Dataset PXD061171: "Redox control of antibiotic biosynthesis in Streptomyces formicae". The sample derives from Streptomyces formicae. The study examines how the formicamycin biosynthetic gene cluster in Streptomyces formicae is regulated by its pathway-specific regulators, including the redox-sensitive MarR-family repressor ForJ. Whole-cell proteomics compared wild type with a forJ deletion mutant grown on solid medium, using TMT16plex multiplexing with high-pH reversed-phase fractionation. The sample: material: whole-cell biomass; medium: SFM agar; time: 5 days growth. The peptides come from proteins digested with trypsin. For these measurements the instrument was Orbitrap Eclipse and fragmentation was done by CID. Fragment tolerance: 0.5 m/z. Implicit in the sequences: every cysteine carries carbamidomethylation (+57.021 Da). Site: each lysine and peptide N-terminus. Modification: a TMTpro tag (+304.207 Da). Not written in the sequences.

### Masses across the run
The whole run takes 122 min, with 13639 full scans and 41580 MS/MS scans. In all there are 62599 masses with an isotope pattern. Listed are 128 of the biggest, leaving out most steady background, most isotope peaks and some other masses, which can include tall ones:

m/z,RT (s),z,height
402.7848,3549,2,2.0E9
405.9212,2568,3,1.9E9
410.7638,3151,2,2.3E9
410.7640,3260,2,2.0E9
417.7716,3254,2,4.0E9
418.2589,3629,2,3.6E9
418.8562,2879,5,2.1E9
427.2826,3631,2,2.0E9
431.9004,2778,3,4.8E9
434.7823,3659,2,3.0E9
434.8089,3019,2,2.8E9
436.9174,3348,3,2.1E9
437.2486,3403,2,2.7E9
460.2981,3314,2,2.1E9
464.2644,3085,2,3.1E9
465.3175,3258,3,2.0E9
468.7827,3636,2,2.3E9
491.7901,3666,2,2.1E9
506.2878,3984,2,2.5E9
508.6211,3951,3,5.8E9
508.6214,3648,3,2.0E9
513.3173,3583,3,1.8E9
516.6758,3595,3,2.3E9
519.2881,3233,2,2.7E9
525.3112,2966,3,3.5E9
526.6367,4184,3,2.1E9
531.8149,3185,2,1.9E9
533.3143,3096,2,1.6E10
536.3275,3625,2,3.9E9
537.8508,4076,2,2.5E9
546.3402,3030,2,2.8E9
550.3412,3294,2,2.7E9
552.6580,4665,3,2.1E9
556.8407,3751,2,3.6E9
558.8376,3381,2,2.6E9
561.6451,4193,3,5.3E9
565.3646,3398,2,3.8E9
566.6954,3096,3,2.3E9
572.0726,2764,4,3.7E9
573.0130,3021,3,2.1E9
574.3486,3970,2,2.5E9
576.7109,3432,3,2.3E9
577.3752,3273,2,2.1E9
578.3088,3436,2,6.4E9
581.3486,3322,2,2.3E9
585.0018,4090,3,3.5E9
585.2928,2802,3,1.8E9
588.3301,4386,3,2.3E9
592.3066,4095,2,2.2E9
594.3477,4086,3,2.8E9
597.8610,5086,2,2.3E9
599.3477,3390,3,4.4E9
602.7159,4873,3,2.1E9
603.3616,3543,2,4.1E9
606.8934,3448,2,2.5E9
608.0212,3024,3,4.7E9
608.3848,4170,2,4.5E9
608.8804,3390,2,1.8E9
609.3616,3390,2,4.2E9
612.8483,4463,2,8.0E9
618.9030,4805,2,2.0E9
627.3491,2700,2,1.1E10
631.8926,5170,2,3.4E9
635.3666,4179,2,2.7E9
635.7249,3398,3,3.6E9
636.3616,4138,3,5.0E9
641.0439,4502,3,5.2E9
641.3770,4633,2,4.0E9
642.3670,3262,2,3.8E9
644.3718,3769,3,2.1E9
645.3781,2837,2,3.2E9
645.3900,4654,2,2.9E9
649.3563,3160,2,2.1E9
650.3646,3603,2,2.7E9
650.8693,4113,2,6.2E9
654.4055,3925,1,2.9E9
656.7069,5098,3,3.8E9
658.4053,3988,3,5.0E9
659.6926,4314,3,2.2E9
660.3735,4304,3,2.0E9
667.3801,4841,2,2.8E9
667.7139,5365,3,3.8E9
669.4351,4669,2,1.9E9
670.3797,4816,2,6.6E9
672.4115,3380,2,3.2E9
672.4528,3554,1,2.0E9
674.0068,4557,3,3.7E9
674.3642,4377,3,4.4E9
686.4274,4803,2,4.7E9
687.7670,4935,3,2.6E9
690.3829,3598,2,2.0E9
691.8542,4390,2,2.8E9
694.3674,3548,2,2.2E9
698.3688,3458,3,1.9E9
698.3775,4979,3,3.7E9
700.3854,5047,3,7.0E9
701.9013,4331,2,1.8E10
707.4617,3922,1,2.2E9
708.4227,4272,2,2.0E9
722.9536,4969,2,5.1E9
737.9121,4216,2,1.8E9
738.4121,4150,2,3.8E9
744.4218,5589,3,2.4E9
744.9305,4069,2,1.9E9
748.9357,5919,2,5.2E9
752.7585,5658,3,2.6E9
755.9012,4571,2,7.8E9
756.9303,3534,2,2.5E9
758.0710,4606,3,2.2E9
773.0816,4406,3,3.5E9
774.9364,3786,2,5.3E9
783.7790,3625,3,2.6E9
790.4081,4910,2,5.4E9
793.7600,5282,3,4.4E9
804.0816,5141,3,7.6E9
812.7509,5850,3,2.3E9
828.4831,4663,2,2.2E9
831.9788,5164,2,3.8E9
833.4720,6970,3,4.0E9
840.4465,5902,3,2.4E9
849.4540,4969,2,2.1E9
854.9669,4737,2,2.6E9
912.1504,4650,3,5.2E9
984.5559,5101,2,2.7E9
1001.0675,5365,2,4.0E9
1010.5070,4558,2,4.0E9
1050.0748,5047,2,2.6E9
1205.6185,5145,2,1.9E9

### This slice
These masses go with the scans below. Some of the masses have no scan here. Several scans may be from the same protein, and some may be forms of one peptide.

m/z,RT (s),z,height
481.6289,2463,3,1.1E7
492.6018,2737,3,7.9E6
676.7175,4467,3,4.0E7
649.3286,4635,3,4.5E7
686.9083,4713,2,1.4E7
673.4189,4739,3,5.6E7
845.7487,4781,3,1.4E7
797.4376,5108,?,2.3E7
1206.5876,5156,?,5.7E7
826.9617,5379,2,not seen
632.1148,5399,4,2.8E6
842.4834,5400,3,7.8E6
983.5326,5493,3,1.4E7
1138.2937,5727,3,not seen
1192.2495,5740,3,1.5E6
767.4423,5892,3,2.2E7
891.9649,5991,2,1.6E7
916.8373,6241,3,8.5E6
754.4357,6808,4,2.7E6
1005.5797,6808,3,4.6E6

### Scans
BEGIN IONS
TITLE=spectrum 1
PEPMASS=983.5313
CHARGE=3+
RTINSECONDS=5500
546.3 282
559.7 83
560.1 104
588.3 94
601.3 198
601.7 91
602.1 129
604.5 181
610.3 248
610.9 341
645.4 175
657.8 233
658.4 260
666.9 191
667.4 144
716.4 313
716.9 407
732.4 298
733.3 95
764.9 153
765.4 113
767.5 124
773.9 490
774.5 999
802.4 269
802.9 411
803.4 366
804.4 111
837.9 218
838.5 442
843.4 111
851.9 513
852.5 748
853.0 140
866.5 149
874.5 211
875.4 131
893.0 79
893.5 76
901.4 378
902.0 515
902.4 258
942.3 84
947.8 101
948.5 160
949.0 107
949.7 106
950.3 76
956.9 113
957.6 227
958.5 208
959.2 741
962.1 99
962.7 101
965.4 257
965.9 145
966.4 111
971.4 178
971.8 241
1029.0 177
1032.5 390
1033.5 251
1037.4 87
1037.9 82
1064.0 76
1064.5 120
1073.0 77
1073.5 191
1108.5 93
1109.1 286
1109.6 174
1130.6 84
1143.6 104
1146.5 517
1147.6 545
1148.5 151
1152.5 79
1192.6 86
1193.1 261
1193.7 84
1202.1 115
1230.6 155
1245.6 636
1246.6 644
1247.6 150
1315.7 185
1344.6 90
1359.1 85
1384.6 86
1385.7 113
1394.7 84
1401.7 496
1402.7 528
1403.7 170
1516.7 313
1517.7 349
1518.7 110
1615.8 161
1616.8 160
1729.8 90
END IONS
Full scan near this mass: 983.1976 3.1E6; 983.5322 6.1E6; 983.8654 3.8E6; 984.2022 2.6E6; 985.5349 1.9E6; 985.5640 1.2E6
Assigned peaks:
mz,ion
546.3,y6
645.4,y7
732.4,y8
803.4,y9
874.5,y10
1032.5,y12
1147.6,y13
1246.6,y14
1402.7,y16
1517.7,y17
1729.8,y19
604.5,b3
767.5,b4
866.5,b5
610.3,b8^2
666.9,b9^2
716.9,b10^2
773.9,b11^2
802.4,b12^2
852.5,b13^2
902.0,b14^2
959.2,b15^2
1037.9,b17^2
1073.5,b18^2
1109.1,b19^2
1152.5,b20^2
1202.1,b21^2
1230.6,b22^2
1315.7,b24^2
1359.1,b25^2
1130.6,y13-NH3
1385.7,y16-NH3
893.5,b14-NH3^2
1029.0,b17-H2O^2
1064.5,b18-H2O^2
1143.6,b20-H2O^2
1193.1,b21-H2O^2
838.5,a5
733.3,y8 M+1
804.4,y9 M+1
875.4,y10 M+1
1033.5,y12 M+1
1148.5,y13 M+1
1247.6,y14 M+1
1403.7,y16 M+1
1518.7,y17 M+1
Possible identities:
1. SLVYVDHTLVDGVVN[+0.9840]GTAASVGGLSGR (85%)
Protein: NADH-ubiquinone oxidoreductase chain L (KY5_4718, A0A291QDZ7)

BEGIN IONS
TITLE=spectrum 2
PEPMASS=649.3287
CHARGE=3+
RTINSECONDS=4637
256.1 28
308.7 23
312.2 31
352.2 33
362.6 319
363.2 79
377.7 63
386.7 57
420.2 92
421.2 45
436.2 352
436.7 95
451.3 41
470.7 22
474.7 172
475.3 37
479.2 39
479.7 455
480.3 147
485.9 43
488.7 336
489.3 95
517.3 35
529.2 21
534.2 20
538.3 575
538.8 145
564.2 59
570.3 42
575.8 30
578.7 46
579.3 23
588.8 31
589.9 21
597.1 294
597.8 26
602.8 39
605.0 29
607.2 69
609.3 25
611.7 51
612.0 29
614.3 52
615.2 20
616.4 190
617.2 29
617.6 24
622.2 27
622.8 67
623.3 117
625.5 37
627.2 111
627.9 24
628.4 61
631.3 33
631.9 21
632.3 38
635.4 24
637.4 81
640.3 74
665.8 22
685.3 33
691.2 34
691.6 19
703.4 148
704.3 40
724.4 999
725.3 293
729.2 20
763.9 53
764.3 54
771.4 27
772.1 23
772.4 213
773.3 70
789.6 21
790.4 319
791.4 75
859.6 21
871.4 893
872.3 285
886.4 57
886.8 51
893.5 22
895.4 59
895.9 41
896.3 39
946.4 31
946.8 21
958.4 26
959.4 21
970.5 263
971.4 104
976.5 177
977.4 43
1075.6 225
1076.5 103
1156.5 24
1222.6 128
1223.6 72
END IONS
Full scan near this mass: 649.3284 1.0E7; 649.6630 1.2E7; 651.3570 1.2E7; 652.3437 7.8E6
Assigned peaks:
mz,ion
312.2,y2
627.2,y5
724.4,y6
362.6,y6^2
871.4,y7
436.2,y7^2
970.5,y8
1156.5,y9
665.8,y11^2
763.9,y13^2
420.2,b1
517.3,b2
616.4,b3
703.4,b4
790.4,b5
976.5,b6
488.7,b6^2
1075.6,b7
538.3,b7^2
1222.6,b8
886.4,b13^2
609.3,y5-H2O
772.4,b5-H2O
958.4,b6-H2O
489.3,a2
617.2,b3 M+1
704.3,b4 M+1
725.3,y6 M+1
773.3,b5-H2O M+1
791.4,b5 M+1
872.3,y7 M+1
959.4,b6-H2O M+1
971.4,y8 M+1
977.4,b6 M+1
1076.5,b7 M+1
1223.6,b8 M+1
Possible identities:
1. DPVSSWVFPGEEHR (99%)
Protein: Acetyltransferase (KY5_5381, A0A291QFA8)

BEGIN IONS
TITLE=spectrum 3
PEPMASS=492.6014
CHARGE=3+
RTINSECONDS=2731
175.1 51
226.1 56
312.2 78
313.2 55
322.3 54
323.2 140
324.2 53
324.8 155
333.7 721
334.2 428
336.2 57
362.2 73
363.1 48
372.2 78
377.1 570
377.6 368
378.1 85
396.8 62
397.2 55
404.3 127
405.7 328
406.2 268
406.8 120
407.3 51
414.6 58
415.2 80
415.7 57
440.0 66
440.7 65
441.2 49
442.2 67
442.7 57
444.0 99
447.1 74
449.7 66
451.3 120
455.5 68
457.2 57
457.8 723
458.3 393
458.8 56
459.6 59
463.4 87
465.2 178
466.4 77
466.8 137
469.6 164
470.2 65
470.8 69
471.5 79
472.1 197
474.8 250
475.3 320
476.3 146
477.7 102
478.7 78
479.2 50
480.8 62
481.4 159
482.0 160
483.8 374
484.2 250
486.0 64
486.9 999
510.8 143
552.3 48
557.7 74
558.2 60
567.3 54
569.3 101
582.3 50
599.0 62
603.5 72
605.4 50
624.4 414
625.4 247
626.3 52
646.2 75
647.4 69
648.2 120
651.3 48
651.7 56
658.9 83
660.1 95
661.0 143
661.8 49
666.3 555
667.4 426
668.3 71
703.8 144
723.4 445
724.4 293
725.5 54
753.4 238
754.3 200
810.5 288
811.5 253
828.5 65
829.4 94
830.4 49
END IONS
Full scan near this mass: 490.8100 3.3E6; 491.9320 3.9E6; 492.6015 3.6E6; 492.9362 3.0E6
Assigned peaks:
mz,ion
175.1,y1
312.2,y2
569.3,y4
666.3,y5
333.7,y5^2
753.4,y6
377.1,y6^2
404.3,b1
567.3,b2
624.4,b3
723.4,b4
810.5,b5
405.7,b5^2
486.9,parent-H2O^3
Possible identities:
1. VYGVSPQEHR (99%)
Protein: Transcriptional regulator, AraC family (KY5_6353, A0A291QI27)

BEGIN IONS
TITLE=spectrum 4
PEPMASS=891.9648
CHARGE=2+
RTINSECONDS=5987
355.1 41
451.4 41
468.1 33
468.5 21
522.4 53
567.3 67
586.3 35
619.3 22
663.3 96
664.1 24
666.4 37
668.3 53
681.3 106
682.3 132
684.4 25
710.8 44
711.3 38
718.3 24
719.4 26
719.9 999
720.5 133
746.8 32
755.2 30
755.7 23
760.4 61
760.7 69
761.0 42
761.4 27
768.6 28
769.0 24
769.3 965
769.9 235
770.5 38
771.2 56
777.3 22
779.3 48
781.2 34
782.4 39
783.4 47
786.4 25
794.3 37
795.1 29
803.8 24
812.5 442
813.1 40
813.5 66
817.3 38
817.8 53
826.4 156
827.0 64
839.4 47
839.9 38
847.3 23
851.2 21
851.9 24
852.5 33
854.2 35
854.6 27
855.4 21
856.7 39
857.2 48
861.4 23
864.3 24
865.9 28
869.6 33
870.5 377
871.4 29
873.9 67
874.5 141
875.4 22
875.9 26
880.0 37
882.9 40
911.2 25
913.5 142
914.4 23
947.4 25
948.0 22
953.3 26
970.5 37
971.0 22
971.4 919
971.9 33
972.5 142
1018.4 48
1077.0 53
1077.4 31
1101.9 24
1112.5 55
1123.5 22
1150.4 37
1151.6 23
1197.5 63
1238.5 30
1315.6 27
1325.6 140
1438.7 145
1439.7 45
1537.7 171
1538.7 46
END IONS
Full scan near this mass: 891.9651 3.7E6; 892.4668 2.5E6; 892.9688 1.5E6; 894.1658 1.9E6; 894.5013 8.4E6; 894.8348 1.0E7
Assigned peaks:
mz,ion
586.3,y5
812.5,y7
913.5,y8
1315.6,y11
684.4,b3
870.5,b4
971.4,b5
1197.5,b7
1325.6,b8
1438.7,b9
1537.7,b10
852.5,b4-H2O
871.4,b4 M+1
914.4,y8 M+1
1439.7,b9 M+1
1538.7,b10 M+1
Possible identities:
1. YDTWTPEQLVNL (99%)
Protein: D-alanyl-D-alanine carboxypeptidase (KY5_2768c, A0A291Q8D9)

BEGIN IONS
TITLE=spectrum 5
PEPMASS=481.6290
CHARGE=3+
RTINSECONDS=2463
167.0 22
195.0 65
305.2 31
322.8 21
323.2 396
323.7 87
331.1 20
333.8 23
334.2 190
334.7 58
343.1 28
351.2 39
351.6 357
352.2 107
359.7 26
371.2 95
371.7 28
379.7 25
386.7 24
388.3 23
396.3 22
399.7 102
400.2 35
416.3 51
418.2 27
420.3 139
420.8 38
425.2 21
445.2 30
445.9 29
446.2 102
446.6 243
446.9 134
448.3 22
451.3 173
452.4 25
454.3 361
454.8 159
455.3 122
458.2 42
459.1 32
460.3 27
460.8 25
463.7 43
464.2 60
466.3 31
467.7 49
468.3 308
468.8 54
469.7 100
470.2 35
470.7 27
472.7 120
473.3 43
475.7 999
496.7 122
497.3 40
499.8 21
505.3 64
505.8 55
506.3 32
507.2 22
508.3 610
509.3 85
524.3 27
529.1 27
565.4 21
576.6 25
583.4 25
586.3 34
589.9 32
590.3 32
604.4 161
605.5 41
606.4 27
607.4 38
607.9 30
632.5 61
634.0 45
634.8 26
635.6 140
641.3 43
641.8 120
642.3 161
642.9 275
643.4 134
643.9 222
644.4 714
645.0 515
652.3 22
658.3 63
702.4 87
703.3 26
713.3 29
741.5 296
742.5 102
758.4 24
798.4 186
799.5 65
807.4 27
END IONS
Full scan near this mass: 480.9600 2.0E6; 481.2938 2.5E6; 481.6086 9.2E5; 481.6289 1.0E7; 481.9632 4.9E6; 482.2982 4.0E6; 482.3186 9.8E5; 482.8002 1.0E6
Assigned peaks:
mz,ion
451.3,y1
508.3,y2
323.2,y3^2
702.4,y4
351.6,y4^2
420.3,y5^2
469.7,y6^2
418.2,b1
505.3,b2
604.4,b3
741.5,b4
371.2,b4^2
798.4,b5
399.7,b5^2
468.3,b6^2
496.7,b7^2
475.7,parent-H2O^3
452.4,y1 M+1
509.3,y2 M+1
605.5,b3 M+1
703.3,y4 M+1
742.5,b4 M+1
799.5,b5 M+1
Possible identities:
1. LSVHGHGK (99%)
Protein: Putative secreted protein (KY5_7364, A0A291QLE7)

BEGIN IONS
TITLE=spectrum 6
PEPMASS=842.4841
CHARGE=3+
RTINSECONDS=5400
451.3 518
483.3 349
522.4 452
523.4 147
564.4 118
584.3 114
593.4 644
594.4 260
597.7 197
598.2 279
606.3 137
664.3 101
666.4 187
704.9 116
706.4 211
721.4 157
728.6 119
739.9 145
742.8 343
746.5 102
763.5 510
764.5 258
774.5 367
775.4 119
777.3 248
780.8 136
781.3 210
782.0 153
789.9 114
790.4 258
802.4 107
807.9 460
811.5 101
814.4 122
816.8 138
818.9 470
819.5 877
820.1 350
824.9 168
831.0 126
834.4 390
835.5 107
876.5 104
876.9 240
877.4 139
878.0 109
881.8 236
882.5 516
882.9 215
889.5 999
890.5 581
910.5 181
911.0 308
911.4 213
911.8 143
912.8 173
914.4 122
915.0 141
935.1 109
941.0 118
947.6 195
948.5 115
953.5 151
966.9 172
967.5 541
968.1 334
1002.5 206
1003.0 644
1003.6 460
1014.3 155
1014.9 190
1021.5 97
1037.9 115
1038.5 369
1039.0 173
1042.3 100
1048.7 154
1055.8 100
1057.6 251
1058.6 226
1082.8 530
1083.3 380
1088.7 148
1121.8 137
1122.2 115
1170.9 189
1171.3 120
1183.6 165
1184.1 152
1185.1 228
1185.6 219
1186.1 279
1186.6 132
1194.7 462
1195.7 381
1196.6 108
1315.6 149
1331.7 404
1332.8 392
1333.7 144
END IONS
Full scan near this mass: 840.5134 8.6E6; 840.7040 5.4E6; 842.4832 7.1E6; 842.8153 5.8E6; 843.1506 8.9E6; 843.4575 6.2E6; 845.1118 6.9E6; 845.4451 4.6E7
Assigned peaks:
mz,ion
451.3,y1
522.4,y2
593.4,y3
706.4,y4
763.5,y5
834.4,y6
947.6,y7
1048.7,y8
1331.7,y10
666.4,y10^2
819.5,y13^2
876.5,y14^2
774.5,b4
889.5,b5
1057.6,b7
1194.7,b8
789.9,b11^2
882.5,b13^2
911.0,b14^2
967.5,b15^2
1003.0,b16^2
1038.5,b17^2
746.5,y5-NH3 or a4
523.4,y2 M+1
594.4,y3 M+1
764.5,y5 M+1
775.4,b4 M+1
835.5,y6 M+1
890.5,b5 M+1
948.5,y7 M+1
1195.7,b8 M+1
1332.8,y10 M+1
Possible identities:
1. LLQDDPAHPWTIAGLAAK (99%)
Protein: Transcriptional regulator, AraC family (KY5_6353, A0A291QI27)

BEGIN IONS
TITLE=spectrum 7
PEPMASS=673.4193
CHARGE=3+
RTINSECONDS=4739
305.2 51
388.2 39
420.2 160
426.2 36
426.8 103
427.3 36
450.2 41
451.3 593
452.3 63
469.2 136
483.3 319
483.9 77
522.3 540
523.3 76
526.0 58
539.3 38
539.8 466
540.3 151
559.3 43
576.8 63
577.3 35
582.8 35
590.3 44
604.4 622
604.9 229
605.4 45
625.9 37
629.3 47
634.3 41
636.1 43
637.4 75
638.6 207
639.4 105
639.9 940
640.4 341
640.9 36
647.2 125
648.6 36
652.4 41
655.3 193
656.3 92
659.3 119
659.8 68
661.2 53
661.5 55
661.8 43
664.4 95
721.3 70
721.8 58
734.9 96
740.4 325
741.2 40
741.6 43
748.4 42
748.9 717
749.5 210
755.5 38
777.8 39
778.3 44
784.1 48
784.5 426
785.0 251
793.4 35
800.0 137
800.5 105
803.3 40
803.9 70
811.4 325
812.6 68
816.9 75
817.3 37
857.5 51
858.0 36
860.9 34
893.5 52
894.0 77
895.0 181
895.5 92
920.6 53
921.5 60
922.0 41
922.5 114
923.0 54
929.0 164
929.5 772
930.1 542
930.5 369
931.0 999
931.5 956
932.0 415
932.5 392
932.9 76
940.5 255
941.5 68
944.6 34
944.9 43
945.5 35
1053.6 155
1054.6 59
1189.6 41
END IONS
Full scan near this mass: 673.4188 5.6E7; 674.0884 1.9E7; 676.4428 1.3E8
Assigned peaks:
mz,ion
451.3,y1
522.3,y2
740.4,y4
811.4,y5
940.5,y6
1053.6,y7
800.0,y9^2
420.2,b1
426.8,b2^2
483.3,b3^2
539.8,b4^2
604.4,b5^2
639.9,b6^2
748.9,b8^2
784.5,b9^2
652.4,y3-NH3
922.5,y6-H2O
452.3,y1 M+1
523.3,y2 M+1
812.6,y5 M+1
941.5,y6 M+1
1054.6,y7 M+1
Possible identities:
1. DKIIEAAFAK (99%)
Protein: NADH-ubiquinone oxidoreductase chain L (KY5_4718, A0A291QDZ7)

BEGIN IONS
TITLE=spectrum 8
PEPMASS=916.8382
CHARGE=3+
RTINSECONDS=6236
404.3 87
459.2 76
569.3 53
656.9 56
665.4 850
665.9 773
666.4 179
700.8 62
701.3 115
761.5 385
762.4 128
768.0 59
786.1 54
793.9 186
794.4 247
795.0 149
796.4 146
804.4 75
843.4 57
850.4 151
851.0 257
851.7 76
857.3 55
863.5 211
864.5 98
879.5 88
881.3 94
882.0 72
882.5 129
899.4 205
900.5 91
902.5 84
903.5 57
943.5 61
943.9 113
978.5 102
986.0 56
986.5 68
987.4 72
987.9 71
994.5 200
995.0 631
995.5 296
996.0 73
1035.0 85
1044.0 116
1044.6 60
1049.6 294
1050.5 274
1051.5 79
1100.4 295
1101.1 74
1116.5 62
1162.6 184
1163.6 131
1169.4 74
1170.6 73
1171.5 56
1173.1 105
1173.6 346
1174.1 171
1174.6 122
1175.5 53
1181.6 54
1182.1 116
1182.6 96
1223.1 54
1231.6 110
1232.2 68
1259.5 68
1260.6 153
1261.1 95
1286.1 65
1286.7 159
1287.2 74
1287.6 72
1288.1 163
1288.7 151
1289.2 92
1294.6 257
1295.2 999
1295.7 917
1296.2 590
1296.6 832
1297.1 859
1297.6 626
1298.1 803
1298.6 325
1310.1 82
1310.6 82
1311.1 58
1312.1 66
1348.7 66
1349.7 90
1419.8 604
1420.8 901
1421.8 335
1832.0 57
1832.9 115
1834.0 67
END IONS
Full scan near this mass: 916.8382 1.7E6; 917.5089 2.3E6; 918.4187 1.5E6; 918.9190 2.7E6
Assigned peaks:
mz,ion
863.5,y7
1049.6,y9
1162.6,y10
1348.7,y11
1419.8,y12
768.0,y13^2
1832.0,y16
995.0,y17^2
1173.6,y21^2
404.3,b1
761.5,b5
459.2,b6^2
665.4,b10^2
700.8,b11^2
794.4,b12^2
850.4,b13^2
879.5,b14^2
943.9,b15^2
1100.4,b18^2
1182.1,b19^2
1231.6,b20^2
1288.1,b21^2
899.4,b6-H2O
762.4,b5 M+1
864.5,y7 M+1
900.5,b6-H2O M+1
1163.6,y10 M+1
Possible identities:
1. VNGADRPVTDAWIGESLLYVLR (99%)
Protein: Xanthine dehydrogenase iron-sulfur subunit (KY5_3099c, A0A291Q9E3)

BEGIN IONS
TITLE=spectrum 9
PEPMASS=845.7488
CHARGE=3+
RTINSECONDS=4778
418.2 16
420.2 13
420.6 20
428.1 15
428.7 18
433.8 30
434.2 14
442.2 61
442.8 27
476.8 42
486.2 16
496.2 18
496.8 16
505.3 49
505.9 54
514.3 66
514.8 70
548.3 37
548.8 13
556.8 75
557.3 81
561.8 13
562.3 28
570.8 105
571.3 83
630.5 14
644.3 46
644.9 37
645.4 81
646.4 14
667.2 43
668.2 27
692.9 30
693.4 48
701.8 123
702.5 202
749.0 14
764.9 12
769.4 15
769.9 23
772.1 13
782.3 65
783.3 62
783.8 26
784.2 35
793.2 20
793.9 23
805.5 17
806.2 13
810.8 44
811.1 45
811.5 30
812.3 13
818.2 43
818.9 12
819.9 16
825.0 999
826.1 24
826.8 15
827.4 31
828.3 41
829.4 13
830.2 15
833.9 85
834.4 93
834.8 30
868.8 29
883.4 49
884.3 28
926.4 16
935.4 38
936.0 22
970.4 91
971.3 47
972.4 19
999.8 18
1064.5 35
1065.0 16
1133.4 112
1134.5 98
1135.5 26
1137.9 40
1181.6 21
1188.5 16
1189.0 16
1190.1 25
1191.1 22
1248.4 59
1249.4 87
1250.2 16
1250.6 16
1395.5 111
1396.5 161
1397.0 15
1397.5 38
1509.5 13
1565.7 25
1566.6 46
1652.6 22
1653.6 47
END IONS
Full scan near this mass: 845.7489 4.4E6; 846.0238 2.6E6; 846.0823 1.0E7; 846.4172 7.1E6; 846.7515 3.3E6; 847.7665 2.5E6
Assigned peaks:
mz,ion
667.2,y5
782.3,y6
970.4,y8
1133.4,y9
1248.4,y10
1395.5,y11
1565.7,y13
1652.6,y14
645.4,b3
570.8,b8^2
644.3,b9^2
701.8,b10^2
692.9,b10-H2O^2
646.4,b3 M+1
971.3,y8 M+1
1134.5,y9 M+1
Possible identities:
1. ILNHTSGIFDYSTDEEFSR (99%)
Protein: D-alanyl-D-alanine carboxypeptidase (KY5_2768c, A0A291Q8D9)

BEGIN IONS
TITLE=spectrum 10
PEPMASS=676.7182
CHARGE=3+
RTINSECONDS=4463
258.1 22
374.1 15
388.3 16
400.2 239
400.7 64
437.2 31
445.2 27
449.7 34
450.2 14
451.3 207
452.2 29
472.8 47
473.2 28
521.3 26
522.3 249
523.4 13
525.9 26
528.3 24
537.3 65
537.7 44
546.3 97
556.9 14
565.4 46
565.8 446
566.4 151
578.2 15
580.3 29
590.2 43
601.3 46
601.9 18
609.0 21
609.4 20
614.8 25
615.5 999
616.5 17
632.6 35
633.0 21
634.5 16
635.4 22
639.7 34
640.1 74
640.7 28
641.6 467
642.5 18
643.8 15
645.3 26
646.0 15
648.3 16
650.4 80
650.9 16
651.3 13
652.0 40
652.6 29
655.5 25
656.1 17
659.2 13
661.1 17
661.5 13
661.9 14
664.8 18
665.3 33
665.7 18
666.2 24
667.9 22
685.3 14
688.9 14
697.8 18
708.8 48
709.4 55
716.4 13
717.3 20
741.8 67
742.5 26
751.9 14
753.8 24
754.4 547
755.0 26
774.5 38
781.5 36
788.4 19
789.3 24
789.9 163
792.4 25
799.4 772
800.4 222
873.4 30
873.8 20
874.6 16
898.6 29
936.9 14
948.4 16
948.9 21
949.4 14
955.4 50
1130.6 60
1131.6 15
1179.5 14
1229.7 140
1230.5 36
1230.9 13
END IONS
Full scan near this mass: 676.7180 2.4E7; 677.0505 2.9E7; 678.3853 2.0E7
Assigned peaks:
mz,ion
445.2,y4
546.3,y5
645.3,y6
799.4,y8
400.2,y8^2
898.6,y9
449.7,y9^2
955.4,y10
774.5,b5
873.4,b6
1130.6,b9
565.8,b9^2
1229.7,b10
615.5,b10^2
792.4,b14^2
528.3,y5-H2O
781.5,y8-H2O
800.4,y8 M+1
1131.6,b9 M+1
1230.5,b10 M+1
Possible identities:
1. ALDGIVAEGVPGVTAQAR (99%)
Protein: D-alanyl-D-alanine carboxypeptidase (KY5_2768c, A0A291Q8D9)

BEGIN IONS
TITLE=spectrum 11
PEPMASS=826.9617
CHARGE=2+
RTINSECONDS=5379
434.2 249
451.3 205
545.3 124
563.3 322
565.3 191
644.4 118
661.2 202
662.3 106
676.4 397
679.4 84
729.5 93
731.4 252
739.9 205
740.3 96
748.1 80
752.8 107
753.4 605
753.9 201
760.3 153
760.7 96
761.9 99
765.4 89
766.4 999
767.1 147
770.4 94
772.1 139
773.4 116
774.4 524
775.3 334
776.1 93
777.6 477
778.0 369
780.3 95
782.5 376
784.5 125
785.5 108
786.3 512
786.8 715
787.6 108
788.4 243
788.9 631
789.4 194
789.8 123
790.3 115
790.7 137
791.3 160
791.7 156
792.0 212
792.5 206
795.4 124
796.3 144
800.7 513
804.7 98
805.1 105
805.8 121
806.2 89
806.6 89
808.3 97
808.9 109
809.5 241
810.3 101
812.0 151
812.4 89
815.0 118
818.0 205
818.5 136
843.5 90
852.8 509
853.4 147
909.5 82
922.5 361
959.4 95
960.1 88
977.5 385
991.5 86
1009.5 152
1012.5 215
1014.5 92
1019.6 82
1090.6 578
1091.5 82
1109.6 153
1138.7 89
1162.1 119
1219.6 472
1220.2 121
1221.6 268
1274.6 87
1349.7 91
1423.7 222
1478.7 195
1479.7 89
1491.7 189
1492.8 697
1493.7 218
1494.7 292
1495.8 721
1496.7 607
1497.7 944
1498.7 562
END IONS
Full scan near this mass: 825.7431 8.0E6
Assigned peaks:
mz,ion
644.4,y5
731.4,y6
977.5,y8
1090.6,y9
1219.6,y10
434.2,b1
563.3,b2
676.4,b3
922.5,b5
1009.5,b6
1221.6,b8
1349.7,b9
1478.7,b10
991.5,b6-H2O
545.3,y4 or b2-H2O
818.0,parent-H2O^2
1091.5,y9 M+1
1479.7,b10 M+1
Possible identities:
1. EELFVSVLQER (99%)
Protein: Transcriptional regulator, TetR family (KY5_4775, A0A291QEB0)

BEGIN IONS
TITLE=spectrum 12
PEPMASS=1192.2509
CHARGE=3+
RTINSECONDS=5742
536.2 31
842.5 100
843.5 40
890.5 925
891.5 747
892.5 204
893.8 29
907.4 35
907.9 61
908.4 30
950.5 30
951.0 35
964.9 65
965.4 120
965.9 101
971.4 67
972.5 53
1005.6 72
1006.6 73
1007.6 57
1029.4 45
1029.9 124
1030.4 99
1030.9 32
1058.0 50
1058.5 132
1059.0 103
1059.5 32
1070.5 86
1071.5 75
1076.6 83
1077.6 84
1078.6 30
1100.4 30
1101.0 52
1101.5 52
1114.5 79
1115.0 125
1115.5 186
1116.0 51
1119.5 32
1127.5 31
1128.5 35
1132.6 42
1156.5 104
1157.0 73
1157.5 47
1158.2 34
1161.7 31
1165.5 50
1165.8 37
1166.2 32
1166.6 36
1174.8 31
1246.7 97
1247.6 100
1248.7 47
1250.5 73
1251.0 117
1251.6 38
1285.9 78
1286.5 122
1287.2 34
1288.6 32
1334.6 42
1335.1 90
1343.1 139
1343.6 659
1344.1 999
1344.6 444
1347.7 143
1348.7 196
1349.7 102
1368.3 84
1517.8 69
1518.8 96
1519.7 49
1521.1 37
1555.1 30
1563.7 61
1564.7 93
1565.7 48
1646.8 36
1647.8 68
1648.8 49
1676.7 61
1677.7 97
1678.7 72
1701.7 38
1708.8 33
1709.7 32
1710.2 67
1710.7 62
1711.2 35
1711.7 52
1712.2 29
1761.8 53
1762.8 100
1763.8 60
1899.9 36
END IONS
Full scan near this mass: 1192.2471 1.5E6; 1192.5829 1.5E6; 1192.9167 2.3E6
Assigned peaks:
mz,ion
536.2,y4
890.5,y8
1005.6,y9
1076.6,y10
1246.7,y12
1347.7,y13
1517.8,y15
1646.8,y16
1761.8,y17
1006.6,y19^2
842.5,b5
971.4,b6
1070.5,b7
1127.5,b8
1563.7,b11
1676.7,b12
965.4,b14^2
1029.9,b15^2
1058.0,b16^2
1115.0,b17^2
1343.6,b22^2
1156.5,b18-H2O^2 or b18-NH3^2
843.5,b5 M+1
972.5,b6 M+1
Possible identities:
1. YGTTDEVGCFELHDEGITGLADPSGLFLTR (99%)
Protein: DNA repair protein RadA (radA, A0A291QD67)

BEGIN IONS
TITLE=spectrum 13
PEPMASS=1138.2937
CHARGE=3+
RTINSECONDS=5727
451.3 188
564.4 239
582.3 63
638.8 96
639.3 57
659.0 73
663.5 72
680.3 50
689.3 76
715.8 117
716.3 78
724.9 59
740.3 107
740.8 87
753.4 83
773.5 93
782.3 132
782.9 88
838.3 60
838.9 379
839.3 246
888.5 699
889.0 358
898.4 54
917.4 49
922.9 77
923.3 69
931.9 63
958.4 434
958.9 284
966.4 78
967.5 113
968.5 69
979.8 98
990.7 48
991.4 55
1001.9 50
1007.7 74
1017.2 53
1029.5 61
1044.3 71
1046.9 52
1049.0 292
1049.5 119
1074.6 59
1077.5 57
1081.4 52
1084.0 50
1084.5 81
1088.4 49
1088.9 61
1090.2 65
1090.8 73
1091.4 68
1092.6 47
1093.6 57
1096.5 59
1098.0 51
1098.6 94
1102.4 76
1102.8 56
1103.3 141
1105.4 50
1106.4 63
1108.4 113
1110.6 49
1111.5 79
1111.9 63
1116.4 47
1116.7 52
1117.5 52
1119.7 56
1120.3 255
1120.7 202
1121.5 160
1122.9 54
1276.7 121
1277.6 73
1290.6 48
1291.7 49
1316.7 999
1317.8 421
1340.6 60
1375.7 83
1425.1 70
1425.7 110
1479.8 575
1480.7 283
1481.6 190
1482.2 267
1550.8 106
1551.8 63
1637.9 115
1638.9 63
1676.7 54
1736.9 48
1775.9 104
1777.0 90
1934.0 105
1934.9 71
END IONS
Assigned peaks:
mz,ion
451.3,y1
564.4,y2
663.5,y3
1316.7,y9
659.0,y9^2
1479.8,y10
740.3,y10^2
1550.8,y11
1637.9,y12
1736.9,y13
1276.7,b10
638.8,b10^2
782.3,b13^2
1676.7,b14
838.9,b14^2
1775.9,b15
888.5,b15^2
931.9,b16^2
1934.0,b17
967.5,b17^2
1049.0,b18^2
1375.7,b24^2
1425.7,b25^2
1482.2,b26^2
1074.6,b8-H2O
773.5,b13-H2O^2
958.4,b17-H2O^2
1277.6,b10 M+1
1317.8,y9 M+1
1480.7,y10 M+1
1551.8,y11 M+1
1638.9,y12 M+1
1777.0,b15 M+1
1934.9,b17 M+1
Possible identities:
1. VTTATGEQALTADLVSAYPEQDLAVIK (90%)
Protein: Secreted protease (KY5_2155, A0A291Q6Q5)

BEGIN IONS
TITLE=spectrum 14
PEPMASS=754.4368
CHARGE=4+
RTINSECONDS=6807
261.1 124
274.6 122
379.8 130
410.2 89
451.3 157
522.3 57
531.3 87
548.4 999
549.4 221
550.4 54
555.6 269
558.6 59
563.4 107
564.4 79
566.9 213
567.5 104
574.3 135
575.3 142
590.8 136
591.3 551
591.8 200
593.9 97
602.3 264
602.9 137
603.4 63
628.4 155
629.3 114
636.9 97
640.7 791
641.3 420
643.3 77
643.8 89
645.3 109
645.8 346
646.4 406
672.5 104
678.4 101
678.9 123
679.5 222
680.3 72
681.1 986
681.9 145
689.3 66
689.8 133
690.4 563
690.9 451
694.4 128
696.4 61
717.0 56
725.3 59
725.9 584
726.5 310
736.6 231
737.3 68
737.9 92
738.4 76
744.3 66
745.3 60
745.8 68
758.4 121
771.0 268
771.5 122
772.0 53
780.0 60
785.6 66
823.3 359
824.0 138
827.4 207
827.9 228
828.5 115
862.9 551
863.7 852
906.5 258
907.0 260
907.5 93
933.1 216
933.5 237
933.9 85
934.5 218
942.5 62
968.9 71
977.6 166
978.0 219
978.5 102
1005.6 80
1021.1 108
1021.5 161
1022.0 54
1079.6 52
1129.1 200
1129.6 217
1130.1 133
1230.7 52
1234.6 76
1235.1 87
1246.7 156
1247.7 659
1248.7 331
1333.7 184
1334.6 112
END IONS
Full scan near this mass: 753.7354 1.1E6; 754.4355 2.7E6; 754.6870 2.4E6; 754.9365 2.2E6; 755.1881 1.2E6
Assigned peaks:
mz,ion
451.3,y1
548.4,y2
758.4,y4
379.8,y4^2
566.9,y8^2
602.3,y9^2
645.8,y10^2
737.9,y12^2
771.0,b13^2
827.4,b14^2
862.9,b15^2
977.6,b18^2
1021.1,b19^2
1129.1,b21^2
726.5,b12-H2O^2
933.1,b17-H2O^2
531.3,y2-NH3 or y7^2
549.4,y2 M+1
Possible identities:
1. LTEPAADLAVALALASAASDTPLPK (90%)
Protein: DNA repair protein RadA (radA, A0A291QD67)

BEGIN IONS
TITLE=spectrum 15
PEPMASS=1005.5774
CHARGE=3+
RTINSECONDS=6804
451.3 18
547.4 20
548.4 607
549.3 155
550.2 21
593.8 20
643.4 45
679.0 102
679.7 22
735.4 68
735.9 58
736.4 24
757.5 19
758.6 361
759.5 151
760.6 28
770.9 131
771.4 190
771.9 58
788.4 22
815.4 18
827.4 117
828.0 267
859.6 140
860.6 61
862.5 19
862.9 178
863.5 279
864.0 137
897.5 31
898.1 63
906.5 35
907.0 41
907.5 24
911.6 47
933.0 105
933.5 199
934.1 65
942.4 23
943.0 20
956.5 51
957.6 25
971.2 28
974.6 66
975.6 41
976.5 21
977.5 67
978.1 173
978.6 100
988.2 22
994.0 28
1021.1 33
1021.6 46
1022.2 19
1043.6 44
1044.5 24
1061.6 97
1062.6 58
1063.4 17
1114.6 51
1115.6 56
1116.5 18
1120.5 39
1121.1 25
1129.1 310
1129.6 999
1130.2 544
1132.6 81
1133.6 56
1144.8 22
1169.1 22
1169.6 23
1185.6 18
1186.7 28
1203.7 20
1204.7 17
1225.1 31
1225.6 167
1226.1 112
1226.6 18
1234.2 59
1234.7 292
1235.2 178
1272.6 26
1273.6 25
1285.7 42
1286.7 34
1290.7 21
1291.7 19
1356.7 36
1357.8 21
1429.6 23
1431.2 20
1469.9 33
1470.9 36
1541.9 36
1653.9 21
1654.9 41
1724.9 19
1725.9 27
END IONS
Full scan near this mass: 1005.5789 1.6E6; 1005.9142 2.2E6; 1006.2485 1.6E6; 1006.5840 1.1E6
The same neutral mass as scan 14, in a different charge state and at about the same time. Shared peaks include that scan's b13^2, b14^2, b18^2, b19^2, y1, y2 and y4.
Assigned peaks:
mz,ion
451.3,y1
548.4,y2
758.6,y4
859.6,y5
974.6,y6
1061.6,y7
1132.6,y8
1203.7,y9
1290.7,y10
1285.7,b10
1356.7,b11
679.0,b11^2
1469.9,b12
771.4,b13^2
1653.9,b14
827.4,b14^2
1724.9,b15
863.5,b15^2
977.5,b18^2
1021.1,b19^2
1129.6,b21^2
1234.7,b23^2
956.5,y6-H2O
1043.6,y7-H2O
1114.6,y8-H2O
933.0,b17-H2O^2
1225.6,b23-H2O^2 or b23-NH3^2
549.3,y2 M+1
759.5,y4 M+1
860.6,y5 M+1
975.6,y6 M+1
1044.5,y7-H2O M+1
1062.6,y7 M+1
1133.6,y8 M+1
1204.7,y9 M+1
1286.7,b10 M+1
1291.7,y10 M+1
1357.8,b11 M+1
1470.9,b12 M+1
Possible identities:
1. LTEPAADLAVALALASAASDTPLPK (98%)
Protein: DNA repair protein RadA (radA, A0A291QD67)

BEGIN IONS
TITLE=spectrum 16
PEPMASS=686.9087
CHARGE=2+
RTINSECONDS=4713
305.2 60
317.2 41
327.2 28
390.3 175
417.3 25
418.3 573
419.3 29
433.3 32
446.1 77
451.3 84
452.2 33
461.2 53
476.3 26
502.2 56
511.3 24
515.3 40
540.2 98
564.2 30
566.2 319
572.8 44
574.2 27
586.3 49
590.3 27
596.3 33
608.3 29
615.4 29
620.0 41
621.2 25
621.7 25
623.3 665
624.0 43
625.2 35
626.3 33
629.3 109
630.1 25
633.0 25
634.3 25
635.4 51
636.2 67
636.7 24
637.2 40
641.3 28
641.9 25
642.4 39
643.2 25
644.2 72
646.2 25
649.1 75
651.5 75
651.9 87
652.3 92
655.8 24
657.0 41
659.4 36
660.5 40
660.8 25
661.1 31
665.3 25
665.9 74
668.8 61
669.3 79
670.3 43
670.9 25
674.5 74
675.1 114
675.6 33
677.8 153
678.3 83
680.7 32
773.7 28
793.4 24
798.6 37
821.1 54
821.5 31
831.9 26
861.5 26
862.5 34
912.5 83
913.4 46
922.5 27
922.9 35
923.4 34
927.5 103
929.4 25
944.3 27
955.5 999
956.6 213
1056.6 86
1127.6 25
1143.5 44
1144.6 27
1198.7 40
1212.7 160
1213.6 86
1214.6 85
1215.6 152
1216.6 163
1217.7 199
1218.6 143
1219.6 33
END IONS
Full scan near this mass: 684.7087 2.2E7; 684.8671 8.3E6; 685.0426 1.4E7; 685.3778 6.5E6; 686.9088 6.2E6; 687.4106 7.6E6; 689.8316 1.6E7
Assigned peaks:
mz,ion
317.2,y3
446.1,y4
955.5,y9
418.3,b1
515.3,b2
586.3,b3
798.6,b5
927.5,b6
1056.6,b7
1127.6,b8
1198.7,b9
390.3,a1
677.8,parent-H2O^2
419.3,b1 M+1
956.6,y9 M+1
Possible identities:
1. IPAVIEEAAR (98%)
Protein: Putative cytochrome P450 hydroxylase (KY5_6401, A0A291QI70)

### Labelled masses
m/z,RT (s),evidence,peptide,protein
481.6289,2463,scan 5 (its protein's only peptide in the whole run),LSVHGHGK,Putative secreted protein (A0A291QLE7) (rests on one peptide)
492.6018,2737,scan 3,VYGVSPQEHR,"Transcriptional regulator, AraC family (A0A291QI27)"
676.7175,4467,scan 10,ALDGIVAEGVPGVTAQAR,D-alanyl-D-alanine carboxypeptidase (A0A291Q8D9)
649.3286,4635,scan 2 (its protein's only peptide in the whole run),DPVSSWVFPGEEHR,Acetyltransferase (A0A291QFA8) (rests on one peptide)
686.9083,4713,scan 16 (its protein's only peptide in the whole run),IPAVIEEAAR,Putative cytochrome P450 hydroxylase (A0A291QI70) (rests on one peptide)
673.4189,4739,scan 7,DKIIEAAFAK,NADH-ubiquinone oxidoreductase chain L (A0A291QDZ7)
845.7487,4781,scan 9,ILNHTSGIFDYSTDEEFSR,D-alanyl-D-alanine carboxypeptidase (A0A291Q8D9)
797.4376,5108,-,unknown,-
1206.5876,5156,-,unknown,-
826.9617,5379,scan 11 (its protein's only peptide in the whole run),EELFVSVLQER,"Transcriptional regulator, TetR family (A0A291QEB0) (rests on one peptide)"
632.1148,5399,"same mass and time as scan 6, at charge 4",LLQDDPAHPWTIAGLAAK,"Transcriptional regulator, AraC family (A0A291QI27)"
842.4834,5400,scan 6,LLQDDPAHPWTIAGLAAK,"Transcriptional regulator, AraC family (A0A291QI27)"
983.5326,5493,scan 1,SLVYVDHTLVDGVVN[+0.9840]GTAASVGGLSGR,NADH-ubiquinone oxidoreductase chain L (A0A291QDZ7)
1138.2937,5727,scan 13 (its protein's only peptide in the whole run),VTTATGEQALTADLVSAYPEQDLAVIK,Secreted protease (A0A291Q6Q5) (rests on one peptide)
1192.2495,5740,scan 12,YGTTDEVGCFELHDEGITGLADPSGLFLTR,radA
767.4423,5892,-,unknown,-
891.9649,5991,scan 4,YDTWTPEQLVNL,D-alanyl-D-alanine carboxypeptidase (A0A291Q8D9)
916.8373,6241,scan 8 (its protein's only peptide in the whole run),VNGADRPVTDAWIGESLLYVLR,Xanthine dehydrogenase iron-sulfur subunit (A0A291Q9E3) (rests on one peptide)
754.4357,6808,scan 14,LTEPAADLAVALALASAASDTPLPK,radA
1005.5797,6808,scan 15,LTEPAADLAVALALASAASDTPLPK,radA

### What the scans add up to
- Scans 1 and 7: 2 peptides of NADH-ubiquinone oxidoreductase chain L (KY5_4718, A0A291QDZ7). These scans cover residues 400-409 and 580-606 of its 639 residues.
- Scans 3 and 6: 2 peptides of Transcriptional regulator, AraC family (KY5_6353, A0A291QI27). These scans cover residues 200-217 and 282-291 of its 295 residues.
- Scans 4, 9 and 10: 3 peptides of D-alanyl-D-alanine carboxypeptidase (KY5_2768c, A0A291Q8D9). These scans cover residues 50-67, 146-164 and 176-187 of its 392 residues.
- Scans 12, 14 and 15: 2 peptides of DNA repair protein RadA (radA, A0A291QD67). These scans cover residues 261-290 and 369-393 of its 472 residues.